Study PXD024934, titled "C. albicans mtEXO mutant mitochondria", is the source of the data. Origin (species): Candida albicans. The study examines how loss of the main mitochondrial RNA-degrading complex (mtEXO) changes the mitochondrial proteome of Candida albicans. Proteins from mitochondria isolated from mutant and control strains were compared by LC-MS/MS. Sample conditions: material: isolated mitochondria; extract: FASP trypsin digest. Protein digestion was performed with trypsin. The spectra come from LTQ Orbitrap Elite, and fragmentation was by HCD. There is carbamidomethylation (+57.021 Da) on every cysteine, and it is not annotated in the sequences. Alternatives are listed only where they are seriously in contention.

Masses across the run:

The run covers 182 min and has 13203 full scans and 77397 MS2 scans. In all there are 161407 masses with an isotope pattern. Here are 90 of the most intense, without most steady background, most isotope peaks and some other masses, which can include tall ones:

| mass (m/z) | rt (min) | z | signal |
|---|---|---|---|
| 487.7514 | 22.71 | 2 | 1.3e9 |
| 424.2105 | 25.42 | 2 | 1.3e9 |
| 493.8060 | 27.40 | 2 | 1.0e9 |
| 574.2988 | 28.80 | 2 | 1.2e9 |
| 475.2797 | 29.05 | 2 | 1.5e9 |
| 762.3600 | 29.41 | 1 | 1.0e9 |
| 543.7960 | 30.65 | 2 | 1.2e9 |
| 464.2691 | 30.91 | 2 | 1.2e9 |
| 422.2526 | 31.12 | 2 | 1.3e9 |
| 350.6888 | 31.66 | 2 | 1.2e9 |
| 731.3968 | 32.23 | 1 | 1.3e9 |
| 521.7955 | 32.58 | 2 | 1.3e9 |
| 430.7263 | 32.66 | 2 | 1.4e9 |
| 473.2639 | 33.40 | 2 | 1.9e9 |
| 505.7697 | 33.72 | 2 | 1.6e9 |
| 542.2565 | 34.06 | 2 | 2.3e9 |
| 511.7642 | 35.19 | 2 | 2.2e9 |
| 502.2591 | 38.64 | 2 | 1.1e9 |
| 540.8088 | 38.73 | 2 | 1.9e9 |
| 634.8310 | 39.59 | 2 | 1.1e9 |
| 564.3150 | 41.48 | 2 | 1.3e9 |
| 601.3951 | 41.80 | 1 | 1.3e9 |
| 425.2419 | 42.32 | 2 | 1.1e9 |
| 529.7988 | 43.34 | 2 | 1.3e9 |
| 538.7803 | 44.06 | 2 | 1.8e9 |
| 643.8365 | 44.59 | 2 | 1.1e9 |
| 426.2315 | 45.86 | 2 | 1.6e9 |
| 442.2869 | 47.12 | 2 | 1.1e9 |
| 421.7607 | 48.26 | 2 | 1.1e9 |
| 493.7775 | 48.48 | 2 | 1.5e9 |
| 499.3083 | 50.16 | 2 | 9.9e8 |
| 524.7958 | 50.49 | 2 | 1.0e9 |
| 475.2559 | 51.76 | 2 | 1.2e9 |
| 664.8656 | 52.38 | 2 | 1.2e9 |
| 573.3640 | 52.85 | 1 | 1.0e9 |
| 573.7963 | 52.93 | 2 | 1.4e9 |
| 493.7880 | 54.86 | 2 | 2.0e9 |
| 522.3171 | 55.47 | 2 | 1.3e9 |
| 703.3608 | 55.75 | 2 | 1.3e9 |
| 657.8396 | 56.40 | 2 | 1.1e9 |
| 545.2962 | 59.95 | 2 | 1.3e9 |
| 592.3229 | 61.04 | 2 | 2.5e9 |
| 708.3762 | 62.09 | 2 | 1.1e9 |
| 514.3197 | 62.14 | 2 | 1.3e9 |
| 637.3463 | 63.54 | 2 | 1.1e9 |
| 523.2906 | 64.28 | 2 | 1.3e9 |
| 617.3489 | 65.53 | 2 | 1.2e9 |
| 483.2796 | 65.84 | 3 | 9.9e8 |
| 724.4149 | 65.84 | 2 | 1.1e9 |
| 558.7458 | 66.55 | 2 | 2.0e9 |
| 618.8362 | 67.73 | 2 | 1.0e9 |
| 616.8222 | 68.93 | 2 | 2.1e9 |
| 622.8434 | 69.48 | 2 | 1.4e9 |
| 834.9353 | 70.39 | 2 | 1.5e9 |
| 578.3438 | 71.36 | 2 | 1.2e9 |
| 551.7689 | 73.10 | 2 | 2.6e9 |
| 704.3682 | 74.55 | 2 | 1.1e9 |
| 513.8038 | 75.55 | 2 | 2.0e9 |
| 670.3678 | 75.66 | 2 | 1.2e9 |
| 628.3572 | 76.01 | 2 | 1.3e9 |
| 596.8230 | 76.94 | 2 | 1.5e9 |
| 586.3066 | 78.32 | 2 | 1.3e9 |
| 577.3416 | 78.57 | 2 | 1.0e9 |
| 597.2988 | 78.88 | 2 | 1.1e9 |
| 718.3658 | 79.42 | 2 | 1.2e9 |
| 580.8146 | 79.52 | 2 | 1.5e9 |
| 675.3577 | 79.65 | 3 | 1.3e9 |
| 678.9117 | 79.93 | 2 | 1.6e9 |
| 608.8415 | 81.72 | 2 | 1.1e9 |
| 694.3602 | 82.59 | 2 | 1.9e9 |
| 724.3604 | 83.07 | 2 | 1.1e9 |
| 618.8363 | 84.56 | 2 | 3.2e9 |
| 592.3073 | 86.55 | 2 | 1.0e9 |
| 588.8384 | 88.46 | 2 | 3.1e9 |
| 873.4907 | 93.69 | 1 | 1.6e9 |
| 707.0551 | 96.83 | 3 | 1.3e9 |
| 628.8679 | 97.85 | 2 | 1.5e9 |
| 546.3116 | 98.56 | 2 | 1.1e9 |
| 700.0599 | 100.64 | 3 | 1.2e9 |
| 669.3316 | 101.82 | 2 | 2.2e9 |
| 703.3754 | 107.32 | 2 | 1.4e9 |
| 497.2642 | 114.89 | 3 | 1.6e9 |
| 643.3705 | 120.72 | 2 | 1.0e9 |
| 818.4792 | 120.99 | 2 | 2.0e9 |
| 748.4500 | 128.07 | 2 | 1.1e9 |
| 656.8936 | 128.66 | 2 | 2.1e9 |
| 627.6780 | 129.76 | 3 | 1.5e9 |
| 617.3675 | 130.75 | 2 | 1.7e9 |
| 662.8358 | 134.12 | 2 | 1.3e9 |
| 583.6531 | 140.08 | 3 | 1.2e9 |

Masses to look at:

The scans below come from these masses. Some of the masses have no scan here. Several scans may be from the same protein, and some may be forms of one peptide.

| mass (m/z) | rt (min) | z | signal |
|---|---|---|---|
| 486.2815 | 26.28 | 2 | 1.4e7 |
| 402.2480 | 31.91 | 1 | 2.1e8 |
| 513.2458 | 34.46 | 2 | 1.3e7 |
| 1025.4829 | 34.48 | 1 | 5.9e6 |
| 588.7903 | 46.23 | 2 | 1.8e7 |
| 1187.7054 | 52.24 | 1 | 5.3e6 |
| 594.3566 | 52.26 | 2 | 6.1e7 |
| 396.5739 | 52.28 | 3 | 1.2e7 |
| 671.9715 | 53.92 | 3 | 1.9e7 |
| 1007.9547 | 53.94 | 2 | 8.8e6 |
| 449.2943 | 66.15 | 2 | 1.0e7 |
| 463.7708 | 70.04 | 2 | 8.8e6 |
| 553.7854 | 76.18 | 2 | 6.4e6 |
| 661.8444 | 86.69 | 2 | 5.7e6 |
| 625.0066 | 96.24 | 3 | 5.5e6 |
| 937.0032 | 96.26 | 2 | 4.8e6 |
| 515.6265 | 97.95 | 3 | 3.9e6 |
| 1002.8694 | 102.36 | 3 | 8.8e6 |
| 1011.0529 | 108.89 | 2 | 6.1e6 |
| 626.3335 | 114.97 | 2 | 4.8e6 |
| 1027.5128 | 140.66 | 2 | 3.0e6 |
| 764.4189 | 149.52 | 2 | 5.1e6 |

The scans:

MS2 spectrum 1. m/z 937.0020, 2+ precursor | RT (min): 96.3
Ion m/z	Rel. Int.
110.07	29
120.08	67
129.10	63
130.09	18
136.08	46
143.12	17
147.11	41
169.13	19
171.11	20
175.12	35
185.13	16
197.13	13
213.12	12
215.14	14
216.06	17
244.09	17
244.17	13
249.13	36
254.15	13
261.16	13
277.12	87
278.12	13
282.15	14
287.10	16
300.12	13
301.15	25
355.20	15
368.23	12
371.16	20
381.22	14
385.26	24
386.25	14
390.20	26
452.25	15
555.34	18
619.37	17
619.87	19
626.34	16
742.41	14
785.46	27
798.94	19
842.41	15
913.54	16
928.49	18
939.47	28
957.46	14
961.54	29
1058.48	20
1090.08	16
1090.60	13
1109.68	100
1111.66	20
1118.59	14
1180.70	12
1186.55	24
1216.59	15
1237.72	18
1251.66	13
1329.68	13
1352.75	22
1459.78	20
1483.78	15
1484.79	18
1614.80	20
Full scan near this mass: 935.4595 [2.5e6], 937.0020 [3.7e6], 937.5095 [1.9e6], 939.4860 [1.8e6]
Marked peaks:
mz,ion
175.12,y(1)+
385.26,y(3)+
785.46,y(7)+
913.54,y(8)+
1109.68,y(10)+
555.34,y(10)++
1180.70,y(11)+
1237.72,y(12)+
619.37,y(12)++
1352.75,y(13)+
1483.78,y(14)+
742.41,y(14)++
798.94,y(15)++
277.12,b(2)+
390.20,b(3)+
368.23,y(3)-NH3+
249.13,a(2)+
928.49,precursor-NH3++
169.13,int PV-CO
197.13,int PV
215.14,int TI
244.09,int DGA
120.08,F immonium
619.87,y(12)++ isotope
1484.79,y(14)+ isotope
Hits:
- FEIMDGAPVKGETIPIR (high)
From: Retromer subunit (PEP8, A0A1D8PJS7)

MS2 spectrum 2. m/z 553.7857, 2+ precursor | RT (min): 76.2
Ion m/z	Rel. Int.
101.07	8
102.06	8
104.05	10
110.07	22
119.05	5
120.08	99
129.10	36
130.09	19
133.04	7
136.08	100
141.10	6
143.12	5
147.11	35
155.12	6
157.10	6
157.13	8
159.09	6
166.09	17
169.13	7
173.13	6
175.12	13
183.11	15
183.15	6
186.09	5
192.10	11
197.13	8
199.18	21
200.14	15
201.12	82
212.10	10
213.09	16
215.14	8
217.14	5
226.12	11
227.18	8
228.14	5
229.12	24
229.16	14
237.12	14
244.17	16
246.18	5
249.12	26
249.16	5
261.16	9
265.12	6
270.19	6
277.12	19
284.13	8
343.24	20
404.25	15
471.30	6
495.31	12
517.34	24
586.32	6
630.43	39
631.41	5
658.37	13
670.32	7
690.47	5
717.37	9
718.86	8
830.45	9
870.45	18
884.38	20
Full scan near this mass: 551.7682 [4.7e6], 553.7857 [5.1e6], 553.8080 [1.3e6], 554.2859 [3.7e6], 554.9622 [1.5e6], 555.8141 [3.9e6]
Relative to scan 1, this peptide measures about 766.43 Da lighter. The peaks in common include that scan's b(2)+. Shifted by that mass: scan 1's y(8)+ to 147.11 (y(1)+ here), y(10)+ to 343.24 (y(3)+ here), y(12)+ to 471.30 (y(5)+ here), y(13)+ to 586.32 (y(6)+ here).
Marked peaks:
mz,ion
147.11,y(1)+
246.18,y(2)+
343.24,y(3)+
471.30,y(5)+
586.32,y(6)+
717.37,y(7)+
830.45,y(8)+
277.12,b(2)+
129.10,y(1)-H2O+
130.09,y(1)-NH3+
229.16,y(2)-NH3+
249.12,a(2)+
226.12,int GAP
102.06,E immonium
104.05,M immonium
120.08,F immonium
Hits:
- FEIMDGAPVK (high)
From: Retromer subunit (PEP8, A0A1D8PJS7)

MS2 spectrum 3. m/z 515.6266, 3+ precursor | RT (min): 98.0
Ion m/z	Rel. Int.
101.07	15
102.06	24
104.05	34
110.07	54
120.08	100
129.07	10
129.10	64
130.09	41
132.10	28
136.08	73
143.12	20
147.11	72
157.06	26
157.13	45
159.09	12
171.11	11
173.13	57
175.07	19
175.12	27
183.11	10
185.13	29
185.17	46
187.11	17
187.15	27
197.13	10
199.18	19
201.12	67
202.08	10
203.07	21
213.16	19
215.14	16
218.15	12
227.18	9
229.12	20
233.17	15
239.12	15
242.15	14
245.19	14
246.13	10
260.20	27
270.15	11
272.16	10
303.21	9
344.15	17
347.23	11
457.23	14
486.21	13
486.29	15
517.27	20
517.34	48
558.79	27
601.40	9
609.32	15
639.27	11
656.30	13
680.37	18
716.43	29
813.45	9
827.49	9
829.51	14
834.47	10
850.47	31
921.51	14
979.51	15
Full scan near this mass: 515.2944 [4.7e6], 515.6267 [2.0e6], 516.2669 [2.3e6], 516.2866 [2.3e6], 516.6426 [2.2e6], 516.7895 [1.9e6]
Marked peaks:
mz,ion
147.11,y(1)+
260.20,y(2)+
347.23,y(3)+
850.47,y(7)+
979.51,y(8)+
558.79,y(9)++
609.32,y(10)++
213.16,b(2)+
129.10,y(1)-H2O+
130.09,y(1)-NH3+
185.17,a(2)+
102.06,E immonium
110.07,H immonium
120.08,F immonium
Hits:
- VLITHENFLESLK with an M+2 precursor (high)
From: Peroxisomal ATPase PEX1 (PEX1, A0A1D8PR43)

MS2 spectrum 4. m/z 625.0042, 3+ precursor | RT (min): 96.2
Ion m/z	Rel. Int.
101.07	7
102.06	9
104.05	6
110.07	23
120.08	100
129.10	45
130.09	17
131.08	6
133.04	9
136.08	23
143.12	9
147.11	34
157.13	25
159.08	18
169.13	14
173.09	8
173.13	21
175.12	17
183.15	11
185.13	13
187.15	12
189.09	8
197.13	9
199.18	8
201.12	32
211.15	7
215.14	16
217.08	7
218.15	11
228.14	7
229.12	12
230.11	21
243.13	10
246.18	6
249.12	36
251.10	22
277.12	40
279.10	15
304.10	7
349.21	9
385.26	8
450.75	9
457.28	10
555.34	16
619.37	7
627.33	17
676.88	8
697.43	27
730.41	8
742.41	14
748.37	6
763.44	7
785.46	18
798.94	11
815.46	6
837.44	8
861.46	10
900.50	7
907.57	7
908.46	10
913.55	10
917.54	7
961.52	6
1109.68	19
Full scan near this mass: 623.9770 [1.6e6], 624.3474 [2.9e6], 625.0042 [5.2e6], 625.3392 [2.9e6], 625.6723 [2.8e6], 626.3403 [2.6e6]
The same neutral mass as scan 1, in a different charge state and at about the same time. Recurring here: that scan's y(3)+, y(7)+, y(8)+, y(10)+, y(10)++, y(12)++, y(14)++ and y(15)++.
Marked peaks:
mz,ion
175.12,y(1)+
385.26,y(3)+
785.46,y(7)+
913.55,y(8)+
457.28,y(8)++
1109.68,y(10)+
555.34,y(10)++
619.37,y(12)++
676.88,y(13)++
742.41,y(14)++
798.94,y(15)++
277.12,b(2)+
249.12,a(2)+
304.10,int MDG
102.06,E immonium
104.05,M immonium
120.08,F immonium
Hits:
- FEIMDGAPVKGETIPIR (high)
From: Retromer subunit (PEP8, A0A1D8PJS7)

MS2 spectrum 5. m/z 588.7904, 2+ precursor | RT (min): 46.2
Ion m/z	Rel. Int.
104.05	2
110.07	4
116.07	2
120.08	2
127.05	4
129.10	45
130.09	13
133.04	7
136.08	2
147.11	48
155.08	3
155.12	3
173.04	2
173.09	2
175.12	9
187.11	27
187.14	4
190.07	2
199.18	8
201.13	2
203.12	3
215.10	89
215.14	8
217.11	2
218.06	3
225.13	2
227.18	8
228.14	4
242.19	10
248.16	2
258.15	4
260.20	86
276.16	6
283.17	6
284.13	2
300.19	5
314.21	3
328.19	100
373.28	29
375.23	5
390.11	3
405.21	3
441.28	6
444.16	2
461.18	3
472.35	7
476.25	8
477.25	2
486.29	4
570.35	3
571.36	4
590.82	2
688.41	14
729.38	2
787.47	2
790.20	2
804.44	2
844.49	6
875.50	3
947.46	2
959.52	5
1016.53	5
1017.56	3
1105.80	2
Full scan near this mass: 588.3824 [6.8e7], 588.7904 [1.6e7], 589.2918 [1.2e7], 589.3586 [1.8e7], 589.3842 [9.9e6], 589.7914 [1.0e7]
Marked peaks: nothing assigned
Hits: unidentified

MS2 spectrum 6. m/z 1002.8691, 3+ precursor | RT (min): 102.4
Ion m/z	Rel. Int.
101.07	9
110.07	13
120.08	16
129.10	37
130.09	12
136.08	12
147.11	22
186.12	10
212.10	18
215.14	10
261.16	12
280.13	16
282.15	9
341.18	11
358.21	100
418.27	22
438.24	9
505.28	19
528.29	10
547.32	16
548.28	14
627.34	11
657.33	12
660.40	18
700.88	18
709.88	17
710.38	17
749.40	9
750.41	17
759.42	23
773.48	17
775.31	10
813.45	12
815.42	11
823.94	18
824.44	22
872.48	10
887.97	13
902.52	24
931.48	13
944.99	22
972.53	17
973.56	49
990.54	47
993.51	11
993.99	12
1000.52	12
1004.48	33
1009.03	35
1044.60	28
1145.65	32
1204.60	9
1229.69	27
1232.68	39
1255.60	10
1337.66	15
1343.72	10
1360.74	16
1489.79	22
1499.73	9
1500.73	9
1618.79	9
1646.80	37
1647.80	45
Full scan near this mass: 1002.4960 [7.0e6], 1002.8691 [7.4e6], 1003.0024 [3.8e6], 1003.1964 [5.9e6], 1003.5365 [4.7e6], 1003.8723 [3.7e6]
Marked peaks: nothing assigned
Hits: no confident match

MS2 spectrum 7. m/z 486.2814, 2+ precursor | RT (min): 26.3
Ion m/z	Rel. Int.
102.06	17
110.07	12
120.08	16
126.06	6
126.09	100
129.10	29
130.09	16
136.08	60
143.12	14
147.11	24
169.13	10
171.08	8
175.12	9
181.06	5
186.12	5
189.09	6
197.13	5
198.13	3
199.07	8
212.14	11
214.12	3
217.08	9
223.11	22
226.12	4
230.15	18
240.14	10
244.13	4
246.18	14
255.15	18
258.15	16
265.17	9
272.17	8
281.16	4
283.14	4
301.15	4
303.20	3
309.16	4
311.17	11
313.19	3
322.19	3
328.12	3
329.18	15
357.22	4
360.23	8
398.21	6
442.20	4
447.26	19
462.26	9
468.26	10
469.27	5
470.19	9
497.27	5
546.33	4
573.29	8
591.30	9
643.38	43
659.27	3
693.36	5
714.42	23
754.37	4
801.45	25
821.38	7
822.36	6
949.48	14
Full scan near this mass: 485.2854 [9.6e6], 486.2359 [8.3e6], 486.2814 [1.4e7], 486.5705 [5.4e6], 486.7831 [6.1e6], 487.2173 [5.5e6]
Marked peaks:
mz,ion
147.11,y(1)+
246.18,y(2)+
303.20,y(3)+
360.23,y(4)+
447.26,y(5)+
546.33,y(6)+
643.38,y(7)+
322.19,y(7)++
714.42,y(8)+
801.45,y(9)+
258.15,b(2)+
329.18,b(3)+
129.10,y(1)-H2O+
130.09,y(1)-NH3+
313.19,y(7)-H2O++
240.14,b(2)-H2O+
311.17,b(3)-H2O+
143.12,a(1)+
230.15,a(2)+
214.12,int GGV
226.12,int VSG-H2O
244.13,int VSG
301.15,int VSGG
398.21,int PVSGG
497.27,int PVSGGV
126.09,K(ac)-NH3 immonium
Hits:
- K[Acetyl]SAPVSGGVK (medium)
- [Acetyl]-KSAPVSGGVK (very low)
From: Histone H3.3 (HHT3, Q5ADQ0)

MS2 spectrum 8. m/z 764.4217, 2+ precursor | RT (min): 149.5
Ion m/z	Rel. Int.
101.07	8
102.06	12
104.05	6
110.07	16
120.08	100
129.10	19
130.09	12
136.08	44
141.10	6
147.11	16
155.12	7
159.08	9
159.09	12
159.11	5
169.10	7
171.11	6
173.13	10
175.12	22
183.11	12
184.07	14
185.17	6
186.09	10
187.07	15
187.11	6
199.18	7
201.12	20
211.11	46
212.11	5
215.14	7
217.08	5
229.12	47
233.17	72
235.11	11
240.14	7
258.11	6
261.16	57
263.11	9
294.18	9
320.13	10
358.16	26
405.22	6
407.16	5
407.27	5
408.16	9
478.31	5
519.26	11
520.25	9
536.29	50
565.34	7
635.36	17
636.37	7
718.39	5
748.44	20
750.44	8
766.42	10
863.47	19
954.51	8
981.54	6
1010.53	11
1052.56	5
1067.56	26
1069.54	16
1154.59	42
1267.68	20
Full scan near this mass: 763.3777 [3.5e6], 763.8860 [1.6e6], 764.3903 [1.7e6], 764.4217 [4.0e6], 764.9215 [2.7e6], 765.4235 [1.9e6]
Marked peaks:
mz,ion
175.12,y(1)+
536.29,y(4)+
635.36,y(5)+
748.44,y(6)+
863.47,y(7)+
1010.53,y(8)+
1067.56,y(9)+
1154.59,y(10)+
1267.68,y(11)+
261.16,b(2)+
519.26,y(4)-NH3+
233.17,a(2)+
173.13,int LS-CO
183.11,int LS-H2O
201.12,int LS
229.12,int DL
235.11,int FD-CO
263.11,int FD
320.13,int GFD
405.22,int FLSG
407.16,int SGFD
120.08,F immonium
136.08,Y immonium
Hits:
- LFLSGFDLVPTYR (high)
From: Retromer subunit (PEP8, A0A1D8PJS7)

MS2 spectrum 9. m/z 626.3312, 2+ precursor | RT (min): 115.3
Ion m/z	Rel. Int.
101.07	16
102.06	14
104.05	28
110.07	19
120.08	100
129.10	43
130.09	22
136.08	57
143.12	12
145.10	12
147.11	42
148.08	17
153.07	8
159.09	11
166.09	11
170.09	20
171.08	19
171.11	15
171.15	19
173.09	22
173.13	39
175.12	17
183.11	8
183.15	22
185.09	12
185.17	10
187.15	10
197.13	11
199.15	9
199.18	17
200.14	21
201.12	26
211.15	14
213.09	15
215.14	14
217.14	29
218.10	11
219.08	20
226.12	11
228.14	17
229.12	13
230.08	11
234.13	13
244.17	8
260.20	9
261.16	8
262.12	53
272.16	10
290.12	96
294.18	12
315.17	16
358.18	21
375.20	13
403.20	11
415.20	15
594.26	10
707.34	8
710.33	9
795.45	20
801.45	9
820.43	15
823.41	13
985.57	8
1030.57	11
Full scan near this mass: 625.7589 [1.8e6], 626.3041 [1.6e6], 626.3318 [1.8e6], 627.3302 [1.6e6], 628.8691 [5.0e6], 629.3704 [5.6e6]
Marked peaks:
mz,ion
147.11,y(1)+
294.18,y(2)+
795.45,y(6)+
129.10,y(1)-H2O+
130.09,y(1)-NH3+
217.14,a(2)+
101.07,Q immonium
104.05,M immonium
120.08,F immonium
136.08,Y immonium
Hits:
- MLPDPQYLFK (medium)
- SLNIIVDSMMK with an M+1 precursor (very low)
From: G2/mitotic-specific cyclin CLB2 (CLB2, Q5ALY0) (or a close relative), if the peptide is right

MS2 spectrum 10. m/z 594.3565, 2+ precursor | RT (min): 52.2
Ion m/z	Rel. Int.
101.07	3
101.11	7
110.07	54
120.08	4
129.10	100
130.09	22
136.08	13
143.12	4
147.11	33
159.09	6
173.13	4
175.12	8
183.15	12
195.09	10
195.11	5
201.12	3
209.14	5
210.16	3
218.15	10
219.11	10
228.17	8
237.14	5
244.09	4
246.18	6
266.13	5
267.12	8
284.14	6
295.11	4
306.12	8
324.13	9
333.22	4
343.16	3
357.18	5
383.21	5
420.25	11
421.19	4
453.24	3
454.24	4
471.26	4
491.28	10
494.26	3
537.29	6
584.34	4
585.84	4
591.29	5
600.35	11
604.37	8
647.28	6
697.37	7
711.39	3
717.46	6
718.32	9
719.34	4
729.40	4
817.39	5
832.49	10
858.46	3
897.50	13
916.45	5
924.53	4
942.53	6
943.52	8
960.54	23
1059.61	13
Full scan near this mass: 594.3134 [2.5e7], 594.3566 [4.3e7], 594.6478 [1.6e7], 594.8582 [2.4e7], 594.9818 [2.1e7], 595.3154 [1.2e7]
Marked peaks:
mz,ion
147.11,y(1)+
246.18,y(2)+
333.22,y(3)+
420.25,y(4)+
491.28,y(5)+
604.37,y(6)+
717.46,y(7)+
832.49,y(8)+
960.54,y(9)+
1059.61,y(10)+
228.17,b(2)+
471.26,b(4)+
584.34,b(5)+
942.53,b(9)+
129.10,y(1)-H2O+
130.09,y(1)-NH3+
943.52,y(9)-NH3+
210.16,b(2)-H2O+
453.24,b(4)-H2O+
924.53,b(9)-H2O+
101.11,a(1)+
585.84,precursor-NH3++
343.16,int VQD
357.18,int QDI
101.07,Q immonium
Hits:
- KVQDILASSVK (high)
From: Mitochondrial import inner membrane translocase subunit (TIM12, Q5AMM6)
Probably co-isolated: HGEPPEAVVHQPWVAK [z=3] - b(2)+ 195.09, y(2)+ 218.15, b(3)+ 324.13, b(4)+ 421.19, y(5)+ 600.35, b(6)+ 647.28, b(7)+ 718.32, b(8)+ 817.39, b(9)+ 916.45

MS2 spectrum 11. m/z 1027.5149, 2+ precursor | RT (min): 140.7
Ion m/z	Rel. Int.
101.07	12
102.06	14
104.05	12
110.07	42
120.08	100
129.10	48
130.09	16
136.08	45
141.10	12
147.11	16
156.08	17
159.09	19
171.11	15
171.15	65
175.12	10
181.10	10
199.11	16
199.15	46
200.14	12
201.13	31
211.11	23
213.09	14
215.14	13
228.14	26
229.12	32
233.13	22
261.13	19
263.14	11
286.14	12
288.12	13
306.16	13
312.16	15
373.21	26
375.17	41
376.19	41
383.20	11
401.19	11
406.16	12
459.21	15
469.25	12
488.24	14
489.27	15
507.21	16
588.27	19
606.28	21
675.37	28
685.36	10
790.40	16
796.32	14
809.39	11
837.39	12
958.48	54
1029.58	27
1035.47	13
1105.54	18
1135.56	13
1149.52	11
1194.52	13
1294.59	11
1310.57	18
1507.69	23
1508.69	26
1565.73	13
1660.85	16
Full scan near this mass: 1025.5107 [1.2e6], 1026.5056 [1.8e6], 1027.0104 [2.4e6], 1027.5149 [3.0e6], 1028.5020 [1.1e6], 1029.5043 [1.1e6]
Marked peaks:
mz,ion
147.11,y(1)+
373.21,y(3)+
488.24,y(4)+
1135.56,y(10)+
1508.69,y(14)+
1565.73,y(15)+
229.12,b(2)+
376.19,b(3)+
489.27,b(4)+
129.10,y(1)-H2O+
130.09,y(1)-NH3+
1660.85,y(16)-H2O+
211.11,b(2)-H2O+
102.06,a(1)+
201.13,a(2)+
101.07,Q immonium
120.08,F immonium
Hits:
- [Acetyl]-SVFLGSSAQFSQATIDPEK (fairly high)
From: Mitochondrial import inner membrane translocase subunit (TIM12, Q5AMM6)

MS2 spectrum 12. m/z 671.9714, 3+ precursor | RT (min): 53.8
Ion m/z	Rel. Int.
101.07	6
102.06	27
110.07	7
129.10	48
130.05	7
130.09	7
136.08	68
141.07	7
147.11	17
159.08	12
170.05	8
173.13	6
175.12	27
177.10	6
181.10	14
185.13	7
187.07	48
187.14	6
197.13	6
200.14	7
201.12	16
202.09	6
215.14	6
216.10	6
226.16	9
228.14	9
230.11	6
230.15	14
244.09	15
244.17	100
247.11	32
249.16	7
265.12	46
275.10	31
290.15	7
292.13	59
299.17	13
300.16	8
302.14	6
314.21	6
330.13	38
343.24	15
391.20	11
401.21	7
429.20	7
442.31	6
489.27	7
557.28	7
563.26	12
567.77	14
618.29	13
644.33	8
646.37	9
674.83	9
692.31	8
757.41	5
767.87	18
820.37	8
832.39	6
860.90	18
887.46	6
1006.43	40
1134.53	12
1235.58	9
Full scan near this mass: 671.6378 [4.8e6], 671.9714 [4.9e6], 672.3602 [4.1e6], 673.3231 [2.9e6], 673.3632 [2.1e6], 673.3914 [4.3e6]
Marked peaks:
mz,ion
175.12,y(1)+
290.15,y(2)+
563.26,y(4)+
692.31,y(5)+
820.37,y(6)+
1006.43,y(8)+
1134.53,y(9)+
567.77,y(9)++
1235.58,y(10)+
618.29,y(10)++
674.83,y(11)++
767.87,y(13)++
832.39,y(14)++
860.90,y(15)++
275.10,b(2)-H2O+
102.06,a(1)+
265.12,a(2)+
244.09,int GEG
300.16,int GEL
343.24,int LTK
401.21,int GELT
429.20,int EGEL
101.07,Q immonium
136.08,Y immonium
Hits:
- EYGEGELTKGEQECIDR with an M+1 precursor (high)
From: Mitochondrial import inner membrane translocase subunit (TIM12, Q5AMM6)

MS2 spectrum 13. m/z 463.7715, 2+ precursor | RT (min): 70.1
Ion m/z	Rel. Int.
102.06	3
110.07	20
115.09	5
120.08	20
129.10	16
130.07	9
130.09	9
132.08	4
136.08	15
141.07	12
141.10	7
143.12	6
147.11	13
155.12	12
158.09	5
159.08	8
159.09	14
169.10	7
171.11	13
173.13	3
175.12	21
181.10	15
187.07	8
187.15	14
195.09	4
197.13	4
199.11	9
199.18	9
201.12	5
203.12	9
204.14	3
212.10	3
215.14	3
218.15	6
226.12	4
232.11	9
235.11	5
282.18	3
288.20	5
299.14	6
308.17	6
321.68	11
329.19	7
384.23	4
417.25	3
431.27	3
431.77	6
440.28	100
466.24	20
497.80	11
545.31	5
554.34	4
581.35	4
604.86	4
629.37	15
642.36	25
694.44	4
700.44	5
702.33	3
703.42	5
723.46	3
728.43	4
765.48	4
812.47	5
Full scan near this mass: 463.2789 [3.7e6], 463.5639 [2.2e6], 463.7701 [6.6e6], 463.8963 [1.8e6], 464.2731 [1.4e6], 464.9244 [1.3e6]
Marked peaks:
mz,ion
175.12,y(1)+
288.20,y(2)+
417.25,y(3)+
169.10,b(2)+
282.18,b(3)+
158.09,y(1)-NH3+
141.10,a(2)+
102.06,E immonium
Hits:
- APLDIEIR (low)
From: Retromer subunit (PEP8, A0A1D8PJS7), if the peptide is right

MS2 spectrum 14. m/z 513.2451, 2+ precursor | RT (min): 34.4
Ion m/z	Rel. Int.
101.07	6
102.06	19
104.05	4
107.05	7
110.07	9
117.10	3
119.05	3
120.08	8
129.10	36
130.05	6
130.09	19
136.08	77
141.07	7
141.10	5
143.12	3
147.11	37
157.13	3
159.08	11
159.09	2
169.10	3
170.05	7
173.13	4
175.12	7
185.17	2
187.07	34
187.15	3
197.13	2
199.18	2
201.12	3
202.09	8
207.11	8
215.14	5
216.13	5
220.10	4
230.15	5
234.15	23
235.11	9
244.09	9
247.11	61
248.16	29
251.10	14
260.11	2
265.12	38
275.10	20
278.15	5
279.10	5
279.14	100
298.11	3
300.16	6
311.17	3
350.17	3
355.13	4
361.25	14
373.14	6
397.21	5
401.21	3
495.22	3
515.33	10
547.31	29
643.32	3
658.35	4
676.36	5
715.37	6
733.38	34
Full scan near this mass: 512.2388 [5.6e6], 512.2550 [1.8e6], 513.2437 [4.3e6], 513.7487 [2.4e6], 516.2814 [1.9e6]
Marked peaks:
mz,ion
147.11,y(1)+
248.16,y(2)+
361.25,y(3)+
547.31,y(5)+
676.36,y(6)+
733.38,y(7)+
129.10,y(1)-H2O+
130.09,y(1)-NH3+
230.15,y(2)-H2O+
658.35,y(6)-H2O+
715.37,y(7)-H2O+
275.10,b(2)-H2O+
102.06,a(1)+
265.12,a(2)+
159.08,int GE-CO
187.07,int GE
187.15,int LT-CO
197.13,int LT-H2O
215.14,int LT
244.09,int GEG
300.16,int GEL
373.14,int GEGE
401.21,int GELT
136.08,Y immonium
Hits:
- EYGEGELTK (high)
From: Mitochondrial import inner membrane translocase subunit (TIM12, Q5AMM6)

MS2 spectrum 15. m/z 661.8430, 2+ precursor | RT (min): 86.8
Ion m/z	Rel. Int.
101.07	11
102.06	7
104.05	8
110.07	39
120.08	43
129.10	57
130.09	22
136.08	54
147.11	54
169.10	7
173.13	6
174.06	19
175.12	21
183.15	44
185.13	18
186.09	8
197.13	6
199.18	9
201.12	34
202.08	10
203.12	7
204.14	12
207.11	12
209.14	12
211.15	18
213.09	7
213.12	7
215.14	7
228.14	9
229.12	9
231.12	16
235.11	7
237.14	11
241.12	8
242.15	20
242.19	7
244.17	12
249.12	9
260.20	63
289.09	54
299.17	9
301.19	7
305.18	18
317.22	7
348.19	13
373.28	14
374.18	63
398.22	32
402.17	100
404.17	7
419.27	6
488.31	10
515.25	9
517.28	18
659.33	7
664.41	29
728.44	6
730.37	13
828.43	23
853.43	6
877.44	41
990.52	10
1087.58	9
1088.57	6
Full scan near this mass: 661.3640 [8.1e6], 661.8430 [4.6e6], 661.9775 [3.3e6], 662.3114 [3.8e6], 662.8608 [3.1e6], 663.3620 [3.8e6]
Marked peaks:
mz,ion
175.12,y(1)+
659.33,y(5)+
730.37,y(6)+
877.44,y(7)+
990.52,y(8)+
1087.58,y(9)+
235.11,b(2)+
207.11,a(2)+
120.08,F immonium
136.08,Y immonium
Hits:
- YAPIFANCPLR with an M+1 precursor (fairly high)
From: Peroxisomal ATPase PEX1 (PEX1, A0A1D8PR43)

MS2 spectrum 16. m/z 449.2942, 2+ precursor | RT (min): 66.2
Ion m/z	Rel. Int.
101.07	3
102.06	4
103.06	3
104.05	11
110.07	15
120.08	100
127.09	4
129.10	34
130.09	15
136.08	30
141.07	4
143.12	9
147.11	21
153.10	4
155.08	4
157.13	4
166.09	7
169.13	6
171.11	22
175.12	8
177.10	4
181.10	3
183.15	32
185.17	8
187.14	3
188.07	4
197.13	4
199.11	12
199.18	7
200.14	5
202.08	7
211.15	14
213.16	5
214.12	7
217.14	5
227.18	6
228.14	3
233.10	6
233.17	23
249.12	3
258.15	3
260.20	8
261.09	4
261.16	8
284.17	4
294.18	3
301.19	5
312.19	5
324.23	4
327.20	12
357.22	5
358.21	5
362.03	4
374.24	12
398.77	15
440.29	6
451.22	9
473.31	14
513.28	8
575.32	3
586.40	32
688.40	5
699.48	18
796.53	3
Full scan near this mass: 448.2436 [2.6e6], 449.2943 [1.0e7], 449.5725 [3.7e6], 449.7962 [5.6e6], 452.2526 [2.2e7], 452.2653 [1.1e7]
Marked peaks:
mz,ion
147.11,y(1)+
260.20,y(2)+
374.24,y(3)+
473.31,y(4)+
586.40,y(5)+
699.48,y(6)+
796.53,y(7)+
398.77,y(7)++
199.11,b(2)+
312.19,b(3)+
129.10,y(1)-H2O+
130.09,y(1)-NH3+
357.22,y(3)-NH3+
181.10,b(2)-H2O+
294.18,b(3)-H2O+
171.11,a(2)+
440.29,precursor-H2O++
324.23,int PII
327.20,int IVN
Hits:
- TPIIVNLK (high)
From: Peroxisomal ATPase PEX1 (PEX1, A0A1D8PR43)

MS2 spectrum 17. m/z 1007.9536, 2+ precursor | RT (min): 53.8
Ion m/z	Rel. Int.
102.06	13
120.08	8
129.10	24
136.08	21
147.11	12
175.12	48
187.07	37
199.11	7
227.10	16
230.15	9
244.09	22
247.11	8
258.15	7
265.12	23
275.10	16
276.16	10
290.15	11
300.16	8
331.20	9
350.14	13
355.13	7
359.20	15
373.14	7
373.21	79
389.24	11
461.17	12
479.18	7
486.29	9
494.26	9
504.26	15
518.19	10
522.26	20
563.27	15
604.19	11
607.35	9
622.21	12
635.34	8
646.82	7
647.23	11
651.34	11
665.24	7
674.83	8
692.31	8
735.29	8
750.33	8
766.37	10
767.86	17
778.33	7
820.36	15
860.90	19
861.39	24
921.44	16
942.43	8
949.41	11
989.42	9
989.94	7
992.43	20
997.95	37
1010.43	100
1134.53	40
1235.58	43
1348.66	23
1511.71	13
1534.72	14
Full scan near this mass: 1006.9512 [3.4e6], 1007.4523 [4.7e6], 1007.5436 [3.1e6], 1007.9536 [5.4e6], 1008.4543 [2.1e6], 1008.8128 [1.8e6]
Marked peaks:
mz,ion
175.12,y(1)+
290.15,y(2)+
563.27,y(4)+
692.31,y(5)+
820.36,y(6)+
949.41,y(7)+
1134.53,y(9)+
1235.58,y(10)+
1348.66,y(11)+
674.83,y(11)++
1534.72,y(13)+
767.86,y(13)++
860.90,y(15)++
942.43,y(16)++
350.14,b(3)+
479.18,b(4)+
665.24,b(6)+
778.33,b(7)+
275.10,b(2)-H2O+
461.17,b(4)-H2O+
518.19,b(5)-H2O+
647.23,b(6)-H2O+
102.06,a(1)+
265.12,a(2)+
997.95,precursor-H2O++
187.07,int GE
230.15,int TK
244.09,int GEG
300.16,int GEL
136.08,Y immonium
861.39,y(15)++ isotope
Hits:
- EYGEGELTKGEQECIDR with an M+2 precursor (high)
From: Mitochondrial import inner membrane translocase subunit (TIM12, Q5AMM6)

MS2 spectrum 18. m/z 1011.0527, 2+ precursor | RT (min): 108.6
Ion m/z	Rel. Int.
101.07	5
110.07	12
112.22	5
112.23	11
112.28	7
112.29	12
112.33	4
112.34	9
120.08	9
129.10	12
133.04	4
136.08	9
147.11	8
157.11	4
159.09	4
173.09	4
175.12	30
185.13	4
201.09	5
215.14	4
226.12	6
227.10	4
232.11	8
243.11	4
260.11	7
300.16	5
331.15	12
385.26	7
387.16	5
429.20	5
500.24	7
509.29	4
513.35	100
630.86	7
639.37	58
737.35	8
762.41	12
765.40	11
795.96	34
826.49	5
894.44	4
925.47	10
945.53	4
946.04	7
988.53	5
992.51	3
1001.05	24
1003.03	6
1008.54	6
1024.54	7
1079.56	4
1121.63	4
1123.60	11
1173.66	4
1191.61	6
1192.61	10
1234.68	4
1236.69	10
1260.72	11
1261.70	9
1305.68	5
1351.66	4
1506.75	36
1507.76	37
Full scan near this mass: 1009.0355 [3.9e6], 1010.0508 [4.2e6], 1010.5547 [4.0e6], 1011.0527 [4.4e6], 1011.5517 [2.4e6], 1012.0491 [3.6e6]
Marked peaks:
mz,ion
147.11,y(1)+
762.41,y(8)+
925.47,y(9)+
1024.54,y(10)+
1123.60,y(11)+
1236.69,y(12)+
260.11,b(2)+
331.15,b(3)+
129.10,y(1)-H2O+
133.04,a(1)+
232.11,a(2)+
101.07,Q immonium
136.08,Y immonium
Hits:
- CVALNQVLVVYPSATTSAK (medium)
From: Peroxisomal ATPase PEX1 (PEX1, A0A1D8PR43), if the peptide is right

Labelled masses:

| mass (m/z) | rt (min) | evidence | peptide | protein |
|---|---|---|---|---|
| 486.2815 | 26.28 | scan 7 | K[Acetyl]SAPVSGGVK (site uncertain) | HHT3 |
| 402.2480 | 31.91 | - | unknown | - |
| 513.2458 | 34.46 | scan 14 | EYGEGELTK | TIM12 |
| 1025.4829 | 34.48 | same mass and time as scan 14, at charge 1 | EYGEGELTK | TIM12 |
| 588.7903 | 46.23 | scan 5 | unknown | - |
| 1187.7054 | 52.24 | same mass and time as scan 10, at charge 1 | KVQDILASSVK | TIM12 |
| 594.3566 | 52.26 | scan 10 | KVQDILASSVK | TIM12 |
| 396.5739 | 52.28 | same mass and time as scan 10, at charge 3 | KVQDILASSVK | TIM12 |
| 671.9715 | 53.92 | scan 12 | EYGEGELTKGEQECIDR with an M+1 precursor | TIM12 |
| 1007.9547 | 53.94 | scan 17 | EYGEGELTKGEQECIDR with an M+2 precursor | TIM12 |
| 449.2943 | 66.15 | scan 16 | TPIIVNLK | PEX1 |
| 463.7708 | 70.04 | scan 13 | APLDIEIR (only a guess) | PEP8, if the peptide is right |
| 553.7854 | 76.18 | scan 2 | FEIMDGAPVK | PEP8 |
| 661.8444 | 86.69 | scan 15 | YAPIFANCPLR with an M+1 precursor | PEX1 |
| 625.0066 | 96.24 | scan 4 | FEIMDGAPVKGETIPIR | PEP8 |
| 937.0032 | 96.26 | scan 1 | FEIMDGAPVKGETIPIR | PEP8 |
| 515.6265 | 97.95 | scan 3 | VLITHENFLESLK with an M+2 precursor | PEX1 |
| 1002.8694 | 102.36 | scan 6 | unknown | - |
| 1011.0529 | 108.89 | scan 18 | CVALNQVLVVYPSATTSAK (uncertain) | PEX1, if the peptide is right |
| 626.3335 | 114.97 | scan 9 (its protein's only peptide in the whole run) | MLPDPQYLFK (uncertain) | CLB2 (or a close relative), if the peptide is right (rests on one peptide) |
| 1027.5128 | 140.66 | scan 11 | [Acetyl]-SVFLGSSAQFSQATIDPEK | TIM12 |
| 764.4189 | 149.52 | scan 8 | LFLSGFDLVPTYR | PEP8 |

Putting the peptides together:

- Scans 1, 2, 4 and 8: 3 peptides of Retromer subunit (PEP8, A0A1D8PJS7). These scans cover residues 282-311 of its 347 residues. Scan 13 may belong here too.
- Scans 3, 15 and 16: 3 peptides of Peroxisomal ATPase PEX1 (PEX1, A0A1D8PR43). These scans cover residues 90-97, 756-766 and 1033-1045 of its 1090 residues. Scan 18 may belong here too.
- Scans 10, 11, 12, 14 and 17: 4 peptides of Mitochondrial import inner membrane translocase subunit (TIM12, Q5AMM6). These scans cover residues 2-20, 50-66 and 98-108 of its 109 residues.